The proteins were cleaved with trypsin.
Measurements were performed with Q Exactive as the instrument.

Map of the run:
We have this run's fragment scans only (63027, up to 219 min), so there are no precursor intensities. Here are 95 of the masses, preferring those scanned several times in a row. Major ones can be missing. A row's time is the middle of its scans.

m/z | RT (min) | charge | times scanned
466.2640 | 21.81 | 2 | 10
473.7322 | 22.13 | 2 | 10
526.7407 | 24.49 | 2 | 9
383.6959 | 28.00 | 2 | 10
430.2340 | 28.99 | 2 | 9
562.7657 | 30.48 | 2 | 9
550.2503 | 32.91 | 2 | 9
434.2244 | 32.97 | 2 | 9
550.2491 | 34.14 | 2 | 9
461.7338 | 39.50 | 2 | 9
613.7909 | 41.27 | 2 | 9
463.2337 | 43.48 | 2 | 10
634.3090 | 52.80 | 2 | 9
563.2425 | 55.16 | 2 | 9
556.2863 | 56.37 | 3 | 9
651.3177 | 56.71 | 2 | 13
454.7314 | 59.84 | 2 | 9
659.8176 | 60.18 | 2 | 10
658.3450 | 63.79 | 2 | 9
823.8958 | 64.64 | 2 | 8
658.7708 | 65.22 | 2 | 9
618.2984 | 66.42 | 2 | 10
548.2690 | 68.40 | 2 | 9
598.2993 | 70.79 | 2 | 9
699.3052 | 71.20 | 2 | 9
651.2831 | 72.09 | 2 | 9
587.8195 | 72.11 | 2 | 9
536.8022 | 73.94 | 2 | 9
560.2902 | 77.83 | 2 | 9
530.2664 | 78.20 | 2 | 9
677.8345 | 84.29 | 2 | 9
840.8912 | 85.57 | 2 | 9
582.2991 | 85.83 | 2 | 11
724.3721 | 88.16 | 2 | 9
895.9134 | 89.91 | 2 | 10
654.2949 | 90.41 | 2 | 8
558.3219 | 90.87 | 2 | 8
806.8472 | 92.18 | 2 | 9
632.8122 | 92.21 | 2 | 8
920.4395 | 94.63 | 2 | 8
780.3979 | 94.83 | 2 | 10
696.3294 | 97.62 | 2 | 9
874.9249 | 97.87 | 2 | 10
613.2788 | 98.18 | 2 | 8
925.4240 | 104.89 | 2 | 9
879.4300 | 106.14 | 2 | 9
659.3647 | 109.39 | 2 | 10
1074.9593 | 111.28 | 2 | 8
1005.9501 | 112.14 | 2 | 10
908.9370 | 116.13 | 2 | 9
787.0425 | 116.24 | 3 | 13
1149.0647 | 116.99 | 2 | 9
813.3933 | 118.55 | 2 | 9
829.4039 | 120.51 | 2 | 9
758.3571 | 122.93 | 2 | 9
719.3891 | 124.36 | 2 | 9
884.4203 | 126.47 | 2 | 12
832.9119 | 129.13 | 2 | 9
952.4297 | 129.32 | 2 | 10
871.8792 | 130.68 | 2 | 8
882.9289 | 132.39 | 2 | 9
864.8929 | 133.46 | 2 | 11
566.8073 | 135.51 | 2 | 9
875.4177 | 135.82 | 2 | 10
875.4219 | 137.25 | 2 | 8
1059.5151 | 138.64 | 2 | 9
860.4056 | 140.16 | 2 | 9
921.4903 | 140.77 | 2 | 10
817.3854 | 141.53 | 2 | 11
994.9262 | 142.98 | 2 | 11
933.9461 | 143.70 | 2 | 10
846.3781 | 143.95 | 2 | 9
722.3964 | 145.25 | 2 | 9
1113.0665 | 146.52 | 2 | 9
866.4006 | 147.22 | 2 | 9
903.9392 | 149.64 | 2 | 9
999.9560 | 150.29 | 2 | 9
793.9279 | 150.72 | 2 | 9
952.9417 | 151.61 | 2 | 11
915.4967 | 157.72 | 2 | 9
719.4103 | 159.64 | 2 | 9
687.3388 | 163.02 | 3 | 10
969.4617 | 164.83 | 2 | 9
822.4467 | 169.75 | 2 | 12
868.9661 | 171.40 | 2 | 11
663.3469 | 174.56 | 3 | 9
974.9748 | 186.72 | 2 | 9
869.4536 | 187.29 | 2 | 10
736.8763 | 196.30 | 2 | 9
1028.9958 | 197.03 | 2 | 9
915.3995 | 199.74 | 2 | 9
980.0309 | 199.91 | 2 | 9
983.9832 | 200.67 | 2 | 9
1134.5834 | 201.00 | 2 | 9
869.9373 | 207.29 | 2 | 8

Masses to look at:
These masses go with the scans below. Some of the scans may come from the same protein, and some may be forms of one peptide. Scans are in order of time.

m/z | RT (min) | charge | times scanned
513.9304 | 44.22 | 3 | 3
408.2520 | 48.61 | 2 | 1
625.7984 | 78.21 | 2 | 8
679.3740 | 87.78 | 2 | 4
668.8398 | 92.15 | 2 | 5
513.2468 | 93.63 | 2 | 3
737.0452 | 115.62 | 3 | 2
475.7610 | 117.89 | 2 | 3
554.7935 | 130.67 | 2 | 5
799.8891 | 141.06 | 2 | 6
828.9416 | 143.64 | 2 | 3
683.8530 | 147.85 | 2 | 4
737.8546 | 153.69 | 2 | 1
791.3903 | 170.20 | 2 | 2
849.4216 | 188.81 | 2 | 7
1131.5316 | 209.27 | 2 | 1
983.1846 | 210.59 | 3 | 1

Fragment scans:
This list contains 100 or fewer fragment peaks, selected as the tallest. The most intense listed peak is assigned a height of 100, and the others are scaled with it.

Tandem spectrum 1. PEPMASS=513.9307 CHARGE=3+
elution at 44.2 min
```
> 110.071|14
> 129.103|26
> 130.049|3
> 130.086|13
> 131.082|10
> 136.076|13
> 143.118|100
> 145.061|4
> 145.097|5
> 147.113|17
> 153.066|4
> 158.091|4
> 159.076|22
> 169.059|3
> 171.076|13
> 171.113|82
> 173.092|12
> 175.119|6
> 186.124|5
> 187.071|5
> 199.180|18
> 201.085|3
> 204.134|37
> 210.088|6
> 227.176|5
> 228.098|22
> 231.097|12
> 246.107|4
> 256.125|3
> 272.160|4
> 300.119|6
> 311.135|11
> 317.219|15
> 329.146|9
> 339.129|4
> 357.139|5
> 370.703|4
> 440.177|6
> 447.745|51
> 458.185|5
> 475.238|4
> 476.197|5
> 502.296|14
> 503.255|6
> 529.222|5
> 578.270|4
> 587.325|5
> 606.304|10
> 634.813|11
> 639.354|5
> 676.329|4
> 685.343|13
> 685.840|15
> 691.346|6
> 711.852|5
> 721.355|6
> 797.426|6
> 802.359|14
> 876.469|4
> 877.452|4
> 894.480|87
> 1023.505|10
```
What each peak is: 147.113 = y1 +K | 204.134 = y2 +G | 317.219 = y3 +L | 502.296 = y5 +NA | 639.354 = y6 +H | 370.703 = y7 2+ +T | 797.426 = y8 +G | 894.480 = y9 +P | 447.745 = y9 2+ | 606.304 = y12 2+ +STE | 634.813 = y13 2+ +G | 685.343 = y14 2+ +T | 171.113 = b2 +VA | 272.160 = b3 +T | 129.103 = y1-H2O | 130.086 = y1-NH3 | 186.124 = y2-H2O | 876.469 = y9-H2O | 877.452 = y9-NH3 | 503.255 = y10-H2O 2+ | 676.329 = y14-H2O 2+ | 711.852 = y15-H2O 2+ | 143.118 = a2 | 131.082 = internal-TG-CO | 145.061 = internal-GS | 145.097 = internal-AT-CO | 159.076 = internal-TG | 173.092 = internal-AT | 228.098 = internal-TGS-H2O | 231.097 = internal-TE | 246.107 = internal-TGS | 578.270 = internal-PGTHNA | 110.071 = imm. H | 685.840 = y14 2+ isotope
Ranked matches:
1. VATGSTEPGTHNALGK | confident, 99%
From: Clathrin heavy chain (CHC, B8C8U9, Thalassiosira pseudonana)

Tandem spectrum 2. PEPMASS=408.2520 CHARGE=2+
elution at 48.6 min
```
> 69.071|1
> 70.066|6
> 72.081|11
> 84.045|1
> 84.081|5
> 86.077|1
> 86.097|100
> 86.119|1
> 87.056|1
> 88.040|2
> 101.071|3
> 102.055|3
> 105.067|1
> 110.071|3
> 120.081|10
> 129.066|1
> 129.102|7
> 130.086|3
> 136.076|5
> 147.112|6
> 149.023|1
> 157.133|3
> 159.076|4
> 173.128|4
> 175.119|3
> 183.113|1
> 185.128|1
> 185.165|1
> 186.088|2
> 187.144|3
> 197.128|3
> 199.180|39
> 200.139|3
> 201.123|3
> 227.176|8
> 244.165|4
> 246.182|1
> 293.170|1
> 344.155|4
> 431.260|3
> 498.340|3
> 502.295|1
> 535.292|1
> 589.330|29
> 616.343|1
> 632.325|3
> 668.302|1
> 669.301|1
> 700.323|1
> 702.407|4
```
What each peak is: 147.112 = y1 +K | 246.182 = y2 +V | 431.260 = y4 +GQ | 502.295 = y5 +A | 589.330 = y6 +S | 702.407 = y7 +I | 227.176 = b2 +LI | 129.102 = y1-H2O | 130.086 = y1-NH3 | 199.180 = a2 | 129.066 = internal-AG | 159.076 = internal-SA | 173.128 = internal-IS-CO | 183.113 = internal-IS-H2O | 186.088 = internal-GQ | 201.123 = internal-IS | 344.155 = internal-SAGQ | 72.081 = imm. V | 84.045 = imm. Q-NH3 | 84.081 = imm. K-NH3 | 86.097 = imm. L/I | 101.071 = imm. Q
Ranked matches:
1. LISAGQVK | fairly confident, 90%
From: Clathrin heavy chain (CHC, B8C8U9, Thalassiosira pseudonana)

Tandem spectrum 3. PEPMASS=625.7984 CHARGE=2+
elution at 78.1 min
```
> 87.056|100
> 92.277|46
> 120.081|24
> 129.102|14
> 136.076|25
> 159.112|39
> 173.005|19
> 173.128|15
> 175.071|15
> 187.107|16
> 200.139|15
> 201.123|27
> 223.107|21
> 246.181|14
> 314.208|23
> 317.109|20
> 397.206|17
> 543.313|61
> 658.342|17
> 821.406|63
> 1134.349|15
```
What each peak is: 246.181 = y2 +VK | 543.313 = y5 +PAE | 658.342 = y6 +D | 821.406 = y7 +Y | 317.109 = b3 +DSN | 129.102 = y1-H2O | 175.071 = a2 | 397.206 = internal-PAEV | 87.056 = imm. N | 136.076 = imm. Y
Ranked matches:
1. DSNIYDPAEVK | confident, 99%
From: Clathrin heavy chain (CHC, B8C8U9, Thalassiosira pseudonana)

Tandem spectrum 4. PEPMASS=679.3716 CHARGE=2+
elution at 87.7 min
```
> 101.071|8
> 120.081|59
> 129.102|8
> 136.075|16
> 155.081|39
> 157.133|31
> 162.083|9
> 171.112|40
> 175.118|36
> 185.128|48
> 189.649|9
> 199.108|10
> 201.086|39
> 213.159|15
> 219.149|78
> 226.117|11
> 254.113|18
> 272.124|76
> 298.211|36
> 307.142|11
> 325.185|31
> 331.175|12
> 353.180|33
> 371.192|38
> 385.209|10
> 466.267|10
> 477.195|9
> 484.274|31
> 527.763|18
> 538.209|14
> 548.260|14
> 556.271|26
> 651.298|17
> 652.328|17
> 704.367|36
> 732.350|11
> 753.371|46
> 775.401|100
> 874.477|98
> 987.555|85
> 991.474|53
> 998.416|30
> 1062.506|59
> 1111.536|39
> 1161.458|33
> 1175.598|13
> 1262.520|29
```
What each peak is: 175.118 = y1 +R | 704.367 = y7 | 775.401 = y8 +A | 874.477 = y9 +V | 987.555 = y10 +L | 201.086 = b2 +EA | 272.124 = b3 +A | 371.192 = b4 +V | 484.274 = b5 +L | 254.113 = b3-H2O | 353.180 = b4-H2O | 466.267 = b5-H2O
Ranked matches:
1. EAAVLVANSGSALR | confident, 99%
From: Clathrin heavy chain (CHC, B8C8U9, Thalassiosira pseudonana)

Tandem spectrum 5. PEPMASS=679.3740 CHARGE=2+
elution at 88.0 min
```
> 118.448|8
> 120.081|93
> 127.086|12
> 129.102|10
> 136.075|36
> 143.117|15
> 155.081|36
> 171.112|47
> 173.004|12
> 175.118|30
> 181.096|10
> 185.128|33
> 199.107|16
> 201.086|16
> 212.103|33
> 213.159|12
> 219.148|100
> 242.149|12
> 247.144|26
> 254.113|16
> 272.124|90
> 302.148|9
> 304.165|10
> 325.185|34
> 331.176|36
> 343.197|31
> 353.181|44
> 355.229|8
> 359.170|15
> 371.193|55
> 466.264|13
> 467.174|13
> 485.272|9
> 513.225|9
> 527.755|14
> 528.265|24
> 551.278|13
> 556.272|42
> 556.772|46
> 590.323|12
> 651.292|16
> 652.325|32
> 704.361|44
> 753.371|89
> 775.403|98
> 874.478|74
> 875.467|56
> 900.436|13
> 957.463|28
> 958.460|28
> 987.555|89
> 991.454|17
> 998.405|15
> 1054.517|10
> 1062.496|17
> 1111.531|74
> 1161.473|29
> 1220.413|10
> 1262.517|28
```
Same precursor as scan 4 and at about the same time. Recurring here: scan 4's b2, b3, b4, y1, y7, y8, y9 and y10.
What each peak is: 175.118 = y1 +R | 590.323 = y6 | 704.361 = y7 +N | 775.403 = y8 +A | 874.478 = y9 +V | 987.555 = y10 +L | 201.086 = b2 +EA | 272.124 = b3 +A | 371.193 = b4 +V | 485.272 = y10-H2O 2+ | 254.113 = b3-H2O | 353.181 = b4-H2O | 466.264 = b5-H2O | 343.197 = a4 | 242.149 = internal-AAV
Ranked matches:
1. EAAVLVANSGSALR | confident, 99%
From: Clathrin heavy chain (CHC, B8C8U9, Thalassiosira pseudonana)
Likely interfering peptide: FVGPGFTTTSTSR, 2+, precursor 679.34. Ions: 247.144 = b2 | 304.165 = b3 | 551.278 = y5 | 652.325 = y6 | 753.371 = y7 | 900.436 = y8 | 957.463 = y9 | 1054.517 = y10 | 1111.531 = y11

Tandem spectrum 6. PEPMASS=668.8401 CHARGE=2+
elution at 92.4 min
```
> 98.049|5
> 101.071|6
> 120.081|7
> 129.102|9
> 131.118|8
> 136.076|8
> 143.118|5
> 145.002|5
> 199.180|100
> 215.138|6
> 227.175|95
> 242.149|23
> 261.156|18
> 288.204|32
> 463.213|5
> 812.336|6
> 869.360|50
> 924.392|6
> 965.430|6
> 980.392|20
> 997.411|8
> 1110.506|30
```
What each peak is: 261.156 = y2 +NK | 463.213 = y4 +SD | 812.336 = y7 +SDF | 869.360 = y8 +G | 997.411 = y9 +Q | 1110.506 = y10 +L | 227.175 = b2 +II | 129.102 = y1-H2O | 980.392 = y9-NH3 | 199.180 = a2 | 242.149 = internal-LQ | 101.071 = imm. Q | 120.081 = imm. F
Ranked matches:
1. IILQGSDFSDNK | confident, 99%
From: Clathrin heavy chain (CHC, B8C8U9, Thalassiosira pseudonana)

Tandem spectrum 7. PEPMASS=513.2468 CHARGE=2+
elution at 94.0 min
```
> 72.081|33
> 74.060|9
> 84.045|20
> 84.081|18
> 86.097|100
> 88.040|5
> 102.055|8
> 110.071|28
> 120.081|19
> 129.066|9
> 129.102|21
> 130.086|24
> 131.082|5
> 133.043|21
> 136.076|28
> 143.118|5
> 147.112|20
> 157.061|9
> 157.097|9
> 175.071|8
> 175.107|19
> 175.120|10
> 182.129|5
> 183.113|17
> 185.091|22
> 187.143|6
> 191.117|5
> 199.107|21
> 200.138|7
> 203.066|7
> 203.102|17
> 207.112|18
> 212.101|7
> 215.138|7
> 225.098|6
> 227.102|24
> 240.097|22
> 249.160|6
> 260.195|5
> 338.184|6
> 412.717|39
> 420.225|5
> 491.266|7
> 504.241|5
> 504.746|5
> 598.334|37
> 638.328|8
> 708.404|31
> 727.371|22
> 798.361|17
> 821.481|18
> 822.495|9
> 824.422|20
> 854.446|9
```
What each peak is: 147.112 = y1 +K | 260.195 = y2 +L | 420.225 = y3 +C[Carbamidomethyl] | 491.266 = y4 +A | 638.328 = y5 +F | 798.361 = y6 +C[Carbamidomethyl] | 129.102 = y1-H2O | 130.086 = y1-NH3 | 200.138 = a2 | 504.241 = precursor-H2O 2+ | 72.081 = imm. V | 84.045 = imm. Q-NH3 | 84.081 = imm. K-NH3 | 86.097 = imm. L/I | 120.081 = imm. F | 133.043 = imm. C(cam) | 504.746 = precursor-H2O 2+ isotope
Ranked matches:
1. QVC[Carbamidomethyl]FAC[Carbamidomethyl]LK | confident, 98%
From: Clathrin heavy chain (CHC, B8C8U9, Thalassiosira pseudonana)

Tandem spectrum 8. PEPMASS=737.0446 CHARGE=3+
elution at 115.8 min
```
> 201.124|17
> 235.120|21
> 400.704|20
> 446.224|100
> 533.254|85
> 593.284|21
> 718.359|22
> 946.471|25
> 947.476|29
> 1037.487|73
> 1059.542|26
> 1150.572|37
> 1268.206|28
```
What each peak is: 446.224 = y4 | 533.254 = y5 +S | 1037.487 = y9 | 1150.572 = y10 +I | 235.120 = b2 +HP | 946.471 = b9 | 400.704 = b8-H2O 2+ | 947.476 = b9 isotope
Ranked matches:
1. HPTIGPNTQIINYQVSPDSK | fairly confident, 90%
From: Clathrin heavy chain (CHC, B8C8U9, Thalassiosira pseudonana)

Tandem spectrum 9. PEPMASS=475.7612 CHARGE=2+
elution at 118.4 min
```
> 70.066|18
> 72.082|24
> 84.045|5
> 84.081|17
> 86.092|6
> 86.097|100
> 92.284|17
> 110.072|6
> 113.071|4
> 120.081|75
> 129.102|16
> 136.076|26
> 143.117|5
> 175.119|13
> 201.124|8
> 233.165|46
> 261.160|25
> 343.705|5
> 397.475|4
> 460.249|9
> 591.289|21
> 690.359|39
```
What each peak is: 175.119 = y1 +R | 460.249 = y4 +EVG | 591.289 = y5 +M | 690.359 = y6 +V | 261.160 = b2 +LF | 233.165 = a2 | 72.082 = imm. V | 84.045 = imm. E-H2O | 86.097 = imm. L/I | 120.081 = imm. F
Ranked matches:
1. LFVMEVGR | confident, 98%
From: Clathrin heavy chain (CHC, B8C8U9, Thalassiosira pseudonana)

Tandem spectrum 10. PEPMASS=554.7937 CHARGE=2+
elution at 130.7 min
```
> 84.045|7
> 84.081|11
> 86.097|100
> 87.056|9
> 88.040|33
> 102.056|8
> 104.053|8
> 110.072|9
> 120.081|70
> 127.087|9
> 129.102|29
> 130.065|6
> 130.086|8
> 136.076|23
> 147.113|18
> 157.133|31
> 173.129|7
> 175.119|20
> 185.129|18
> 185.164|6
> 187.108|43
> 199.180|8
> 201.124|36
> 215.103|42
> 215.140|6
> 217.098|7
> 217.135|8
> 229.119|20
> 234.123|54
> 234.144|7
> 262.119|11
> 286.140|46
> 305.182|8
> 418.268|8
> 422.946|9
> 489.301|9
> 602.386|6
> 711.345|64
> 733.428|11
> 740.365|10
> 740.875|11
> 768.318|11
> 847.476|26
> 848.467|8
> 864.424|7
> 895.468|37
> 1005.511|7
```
What each peak is: 147.113 = y1 +K | 234.144 = y2 +S | 305.182 = y3 +A | 418.268 = y4 +L | 489.301 = y5 +A | 602.386 = y6 +I | 733.428 = y7 +M | 847.476 = y8 +N | 262.119 = b2 +NF | 129.102 = y1-H2O | 130.086 = y1-NH3 | 87.056 = a1 | 234.123 = a2 | 84.081 = imm. K-NH3 | 86.097 = imm. L/I | 104.053 = imm. M | 120.081 = imm. F
Ranked matches:
1. NFNMIALASK | confident, 99%
From: Clathrin heavy chain (CHC, B8C8U9, Thalassiosira pseudonana)

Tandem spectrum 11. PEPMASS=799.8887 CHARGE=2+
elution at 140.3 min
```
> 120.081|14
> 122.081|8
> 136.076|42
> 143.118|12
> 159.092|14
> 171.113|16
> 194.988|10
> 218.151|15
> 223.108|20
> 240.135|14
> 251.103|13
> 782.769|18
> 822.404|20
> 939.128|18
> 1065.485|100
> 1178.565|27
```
What each peak is: 218.151 = y2 +AK | 822.404 = y7 | 1065.485 = y9 +DQ | 1178.565 = y10 +I | 171.113 = b2 +VA | 240.135 = b3-H2O | 143.118 = a2 | 223.108 = internal-SY-CO | 251.103 = internal-SY | 120.081 = imm. F | 136.076 = imm. Y
Ranked matches:
1. VASYIDQLDNFDAK | fairly confident, 90%
From: Clathrin heavy chain (CHC, B8C8U9, Thalassiosira pseudonana)

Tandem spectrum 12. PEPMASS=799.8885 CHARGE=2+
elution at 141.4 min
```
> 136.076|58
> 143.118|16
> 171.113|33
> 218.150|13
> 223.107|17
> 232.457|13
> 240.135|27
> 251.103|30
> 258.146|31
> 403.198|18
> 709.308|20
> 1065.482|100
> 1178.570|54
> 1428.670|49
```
The same precursor as scan 11. The peaks in common include that scan's b2, y2, y9 and y10.
What each peak is: 218.150 = y2 +AK | 709.308 = y6 | 1065.482 = y9 +DQL | 1178.570 = y10 +I | 1428.670 = y12 +SY | 171.113 = b2 +VA | 258.146 = b3 +S | 240.135 = b3-H2O | 403.198 = b4-H2O | 143.118 = a2 | 223.107 = internal-SY-CO | 251.103 = internal-SY | 136.076 = imm. Y
Ranked matches:
1. VASYIDQLDNFDAK | fairly confident, 90%
From: Clathrin heavy chain (CHC, B8C8U9, Thalassiosira pseudonana)

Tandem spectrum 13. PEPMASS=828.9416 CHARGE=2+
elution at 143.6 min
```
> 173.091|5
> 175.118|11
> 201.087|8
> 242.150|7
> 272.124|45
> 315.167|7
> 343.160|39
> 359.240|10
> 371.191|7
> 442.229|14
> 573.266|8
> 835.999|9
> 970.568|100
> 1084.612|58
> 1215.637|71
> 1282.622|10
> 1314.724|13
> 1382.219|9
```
What each peak is: 175.118 = y1 +R | 359.240 = y3 +AL | 970.568 = y9 | 1084.612 = y10 +N | 1314.724 = y12 +VM | 201.087 = b2 +AE | 272.124 = b3 +A | 343.160 = b4 +A | 442.229 = b5 +V | 573.266 = b6 +M | 173.091 = a2 | 315.167 = a4 | 242.150 = internal-AAV | 371.191 = internal-EAAV
Ranked matches:
1. AEAAVMNPSSNILALR | confident, 99%
From: Clathrin heavy chain (CHC, B8C8U9, Thalassiosira pseudonana)

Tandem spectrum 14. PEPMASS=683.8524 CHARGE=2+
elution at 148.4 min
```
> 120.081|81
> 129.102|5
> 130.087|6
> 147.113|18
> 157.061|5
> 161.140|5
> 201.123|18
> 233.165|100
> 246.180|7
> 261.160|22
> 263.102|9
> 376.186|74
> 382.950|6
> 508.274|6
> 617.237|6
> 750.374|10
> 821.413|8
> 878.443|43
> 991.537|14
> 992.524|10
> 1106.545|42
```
What each peak is: 147.113 = y1 +K | 246.180 = y2 +V | 508.274 = y4 +DF | 750.374 = y6 +NQ | 821.413 = y7 +A | 878.443 = y8 +G | 1106.545 = y10 +DL | 261.160 = b2 +LF | 376.186 = b3 +D | 129.102 = y1-H2O | 130.087 = y1-NH3 | 233.165 = a2 | 263.102 = internal-FD | 120.081 = imm. F
Ranked matches:
1. LFDLGANQDFVK | confident, 99%
From: Clathrin heavy chain (CHC, B8C8U9, Thalassiosira pseudonana)

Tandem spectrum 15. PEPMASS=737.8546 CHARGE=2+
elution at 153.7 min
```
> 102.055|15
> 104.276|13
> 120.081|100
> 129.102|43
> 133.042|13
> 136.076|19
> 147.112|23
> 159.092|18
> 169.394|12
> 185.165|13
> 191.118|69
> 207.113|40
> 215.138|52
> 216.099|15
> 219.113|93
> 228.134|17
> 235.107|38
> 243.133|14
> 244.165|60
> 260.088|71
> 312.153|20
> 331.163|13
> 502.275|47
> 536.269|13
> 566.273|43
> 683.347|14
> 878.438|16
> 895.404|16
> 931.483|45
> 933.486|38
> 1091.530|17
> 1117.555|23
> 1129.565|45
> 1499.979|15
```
What each peak is: 147.112 = y1 +K | 244.165 = y2 +P | 536.269 = y4 +YE | 219.113 = b2 +AF | 129.102 = y1-H2O | 191.118 = a2 | 102.055 = imm. E | 120.081 = imm. F | 136.076 = imm. Y
Ranked matches:
1. AFLTNNMFYEPK | fairly confident, 90%
From: Clathrin heavy chain (CHC, B8C8U9, Thalassiosira pseudonana)

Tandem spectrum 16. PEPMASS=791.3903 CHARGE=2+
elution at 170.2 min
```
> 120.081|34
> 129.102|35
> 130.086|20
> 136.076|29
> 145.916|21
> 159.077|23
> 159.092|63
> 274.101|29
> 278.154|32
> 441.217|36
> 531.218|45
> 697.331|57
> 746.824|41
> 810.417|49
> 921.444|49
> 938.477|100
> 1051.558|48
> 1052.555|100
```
What each peak is: 278.154 = y2 +MK | 441.217 = y3 +Y | 697.331 = y6 +GQA | 810.417 = y7 +I | 938.477 = y8 +Q | 1051.558 = y9 +L | 159.077 = b2 +TG | 274.101 = b3 +D | 531.218 = b5 +WA | 129.102 = y1-H2O | 130.086 = y1-NH3 | 921.444 = y8-NH3 | 136.076 = imm. Y | 159.092 = imm. W
Ranked matches:
1. TGDWALQIGQAYMK | confident, 99%
From: Clathrin heavy chain (CHC, B8C8U9, Thalassiosira pseudonana)

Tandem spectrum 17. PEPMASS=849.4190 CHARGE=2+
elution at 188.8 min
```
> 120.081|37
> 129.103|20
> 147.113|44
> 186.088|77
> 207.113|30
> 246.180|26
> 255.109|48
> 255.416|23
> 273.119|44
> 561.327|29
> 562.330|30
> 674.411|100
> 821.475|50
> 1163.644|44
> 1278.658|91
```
What each peak is: 147.113 = y1 +K | 246.180 = y2 +V | 561.327 = y5 +DSI | 674.411 = y6 +L | 821.475 = y7 +F | 1163.644 = y10 +NDL | 1278.658 = y11 +D | 186.088 = b2 +AN | 273.119 = b3 +S | 129.103 = y1-H2O | 255.109 = b3-H2O | 120.081 = imm. F
Ranked matches:
1. ANSFDNDLFLDSIVK | confident, 99%
From: Clathrin heavy chain (CHC, B8C8U9, Thalassiosira pseudonana)

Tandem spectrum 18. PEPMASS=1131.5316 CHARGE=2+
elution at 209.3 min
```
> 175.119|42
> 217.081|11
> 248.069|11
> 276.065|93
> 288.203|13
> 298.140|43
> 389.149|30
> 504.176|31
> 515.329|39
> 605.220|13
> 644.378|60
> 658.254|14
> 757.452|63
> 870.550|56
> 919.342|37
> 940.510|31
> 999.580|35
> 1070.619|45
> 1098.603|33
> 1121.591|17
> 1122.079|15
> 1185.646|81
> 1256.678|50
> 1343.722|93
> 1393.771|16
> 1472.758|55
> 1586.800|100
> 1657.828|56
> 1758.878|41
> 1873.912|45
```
What each peak is: 175.119 = y1 +R | 288.203 = y2 +L | 515.329 = y4 +NL | 644.378 = y5 +E | 757.452 = y6 +I | 870.550 = y7 +I | 999.580 = y8 +E | 1070.619 = y9 +A | 1185.646 = y10 +D | 1256.678 = y11 +A | 1343.722 = y12 +S | 1472.758 = y13 +E | 1586.800 = y14 +N | 1657.828 = y15 +A | 1758.878 = y16 +T | 1873.912 = y17 +D | 276.065 = b2 +DC[Carbamidomethyl] | 389.149 = b3 +I | 504.176 = b4 +D | 605.220 = b5 +T | 919.342 = b8 +ANE | 658.254 = b6-H2O | 248.069 = a2 | 217.081 = internal-DT
Ranked matches:
1. DC[Carbamidomethyl]IDTANESADAEIIENLLR | confident, 99%
From: Clathrin heavy chain (CHC, B8C8U9, Thalassiosira pseudonana)

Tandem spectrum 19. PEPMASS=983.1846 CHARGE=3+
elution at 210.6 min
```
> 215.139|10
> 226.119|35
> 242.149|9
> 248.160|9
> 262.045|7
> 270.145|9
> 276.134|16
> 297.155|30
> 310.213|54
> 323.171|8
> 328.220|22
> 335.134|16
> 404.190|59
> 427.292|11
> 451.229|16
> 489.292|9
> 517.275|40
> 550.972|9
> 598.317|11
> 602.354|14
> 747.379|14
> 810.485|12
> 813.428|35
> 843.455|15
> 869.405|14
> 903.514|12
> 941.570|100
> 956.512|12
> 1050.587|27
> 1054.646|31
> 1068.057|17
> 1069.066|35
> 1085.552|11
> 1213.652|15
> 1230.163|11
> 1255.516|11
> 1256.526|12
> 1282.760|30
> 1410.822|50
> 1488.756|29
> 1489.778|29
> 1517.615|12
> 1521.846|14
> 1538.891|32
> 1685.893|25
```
What each peak is: 602.354 = y5 | 903.514 = y8 +STL | 1050.587 = y9 +F | 1213.652 = y10 +Y | 1488.756 = y12 +FQ | 1068.057 = y19 2+ | 276.134 = b2 +FQ | 404.190 = b3 +Q | 517.275 = b4 +I | 813.428 = b7 +PAQ | 598.317 = y10-H2O 2+ | 226.119 = internal-PGA | 297.155 = internal-PAQ | 310.213 = internal-TLL-H2O | 323.171 = internal-PQP | 328.220 = internal-TLL | 451.229 = internal-PAQPG
Ranked matches:
1. FQQIPAQPGAPQPVFQYFSTLLENVK | fairly confident, 90%
From: Clathrin heavy chain (CHC, B8C8U9, Thalassiosira pseudonana)

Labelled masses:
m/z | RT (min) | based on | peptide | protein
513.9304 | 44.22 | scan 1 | VATGSTEPGTHNALGK | CHC
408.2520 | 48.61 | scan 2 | LISAGQVK | CHC
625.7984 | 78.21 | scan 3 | DSNIYDPAEVK | CHC
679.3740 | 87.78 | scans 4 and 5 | EAAVLVANSGSALR | CHC
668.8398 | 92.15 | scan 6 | IILQGSDFSDNK | CHC
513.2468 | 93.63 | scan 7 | QVC[Carbamidomethyl]FAC[Carbamidomethyl]LK | CHC
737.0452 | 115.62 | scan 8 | HPTIGPNTQIINYQVSPDSK | CHC
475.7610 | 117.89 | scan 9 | LFVMEVGR | CHC
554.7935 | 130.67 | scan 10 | NFNMIALASK | CHC
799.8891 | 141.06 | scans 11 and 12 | VASYIDQLDNFDAK | CHC
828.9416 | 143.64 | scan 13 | AEAAVMNPSSNILALR | CHC
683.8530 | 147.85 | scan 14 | LFDLGANQDFVK | CHC
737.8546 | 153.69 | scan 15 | AFLTNNMFYEPK | CHC
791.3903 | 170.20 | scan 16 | TGDWALQIGQAYMK | CHC
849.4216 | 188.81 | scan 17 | ANSFDNDLFLDSIVK | CHC
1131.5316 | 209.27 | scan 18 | DC[Carbamidomethyl]IDTANESADAEIIENLLR | CHC
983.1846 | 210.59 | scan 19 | FQQIPAQPGAPQPVFQYFSTLLENVK | CHC

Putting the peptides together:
- Scans 1, 2, 3, 4, 5, 6, 7, 8, 9, 10, 11, 12, 13, 14, 15, 16, 17, 18 and 19: 17 peptides of Clathrin heavy chain (CHC, B8C8U9, Thalassiosira pseudonana). These scans cover residues 63-78, 141-160, 228-235, 372-393, 401-426, 751-761, 820-831, 867-882, 893-904, 1014-1025, 1043-1056, 1273-1280, 1400-1414, 1459-1472, 1508-1517 and 1555-1574 of its 1718 residues.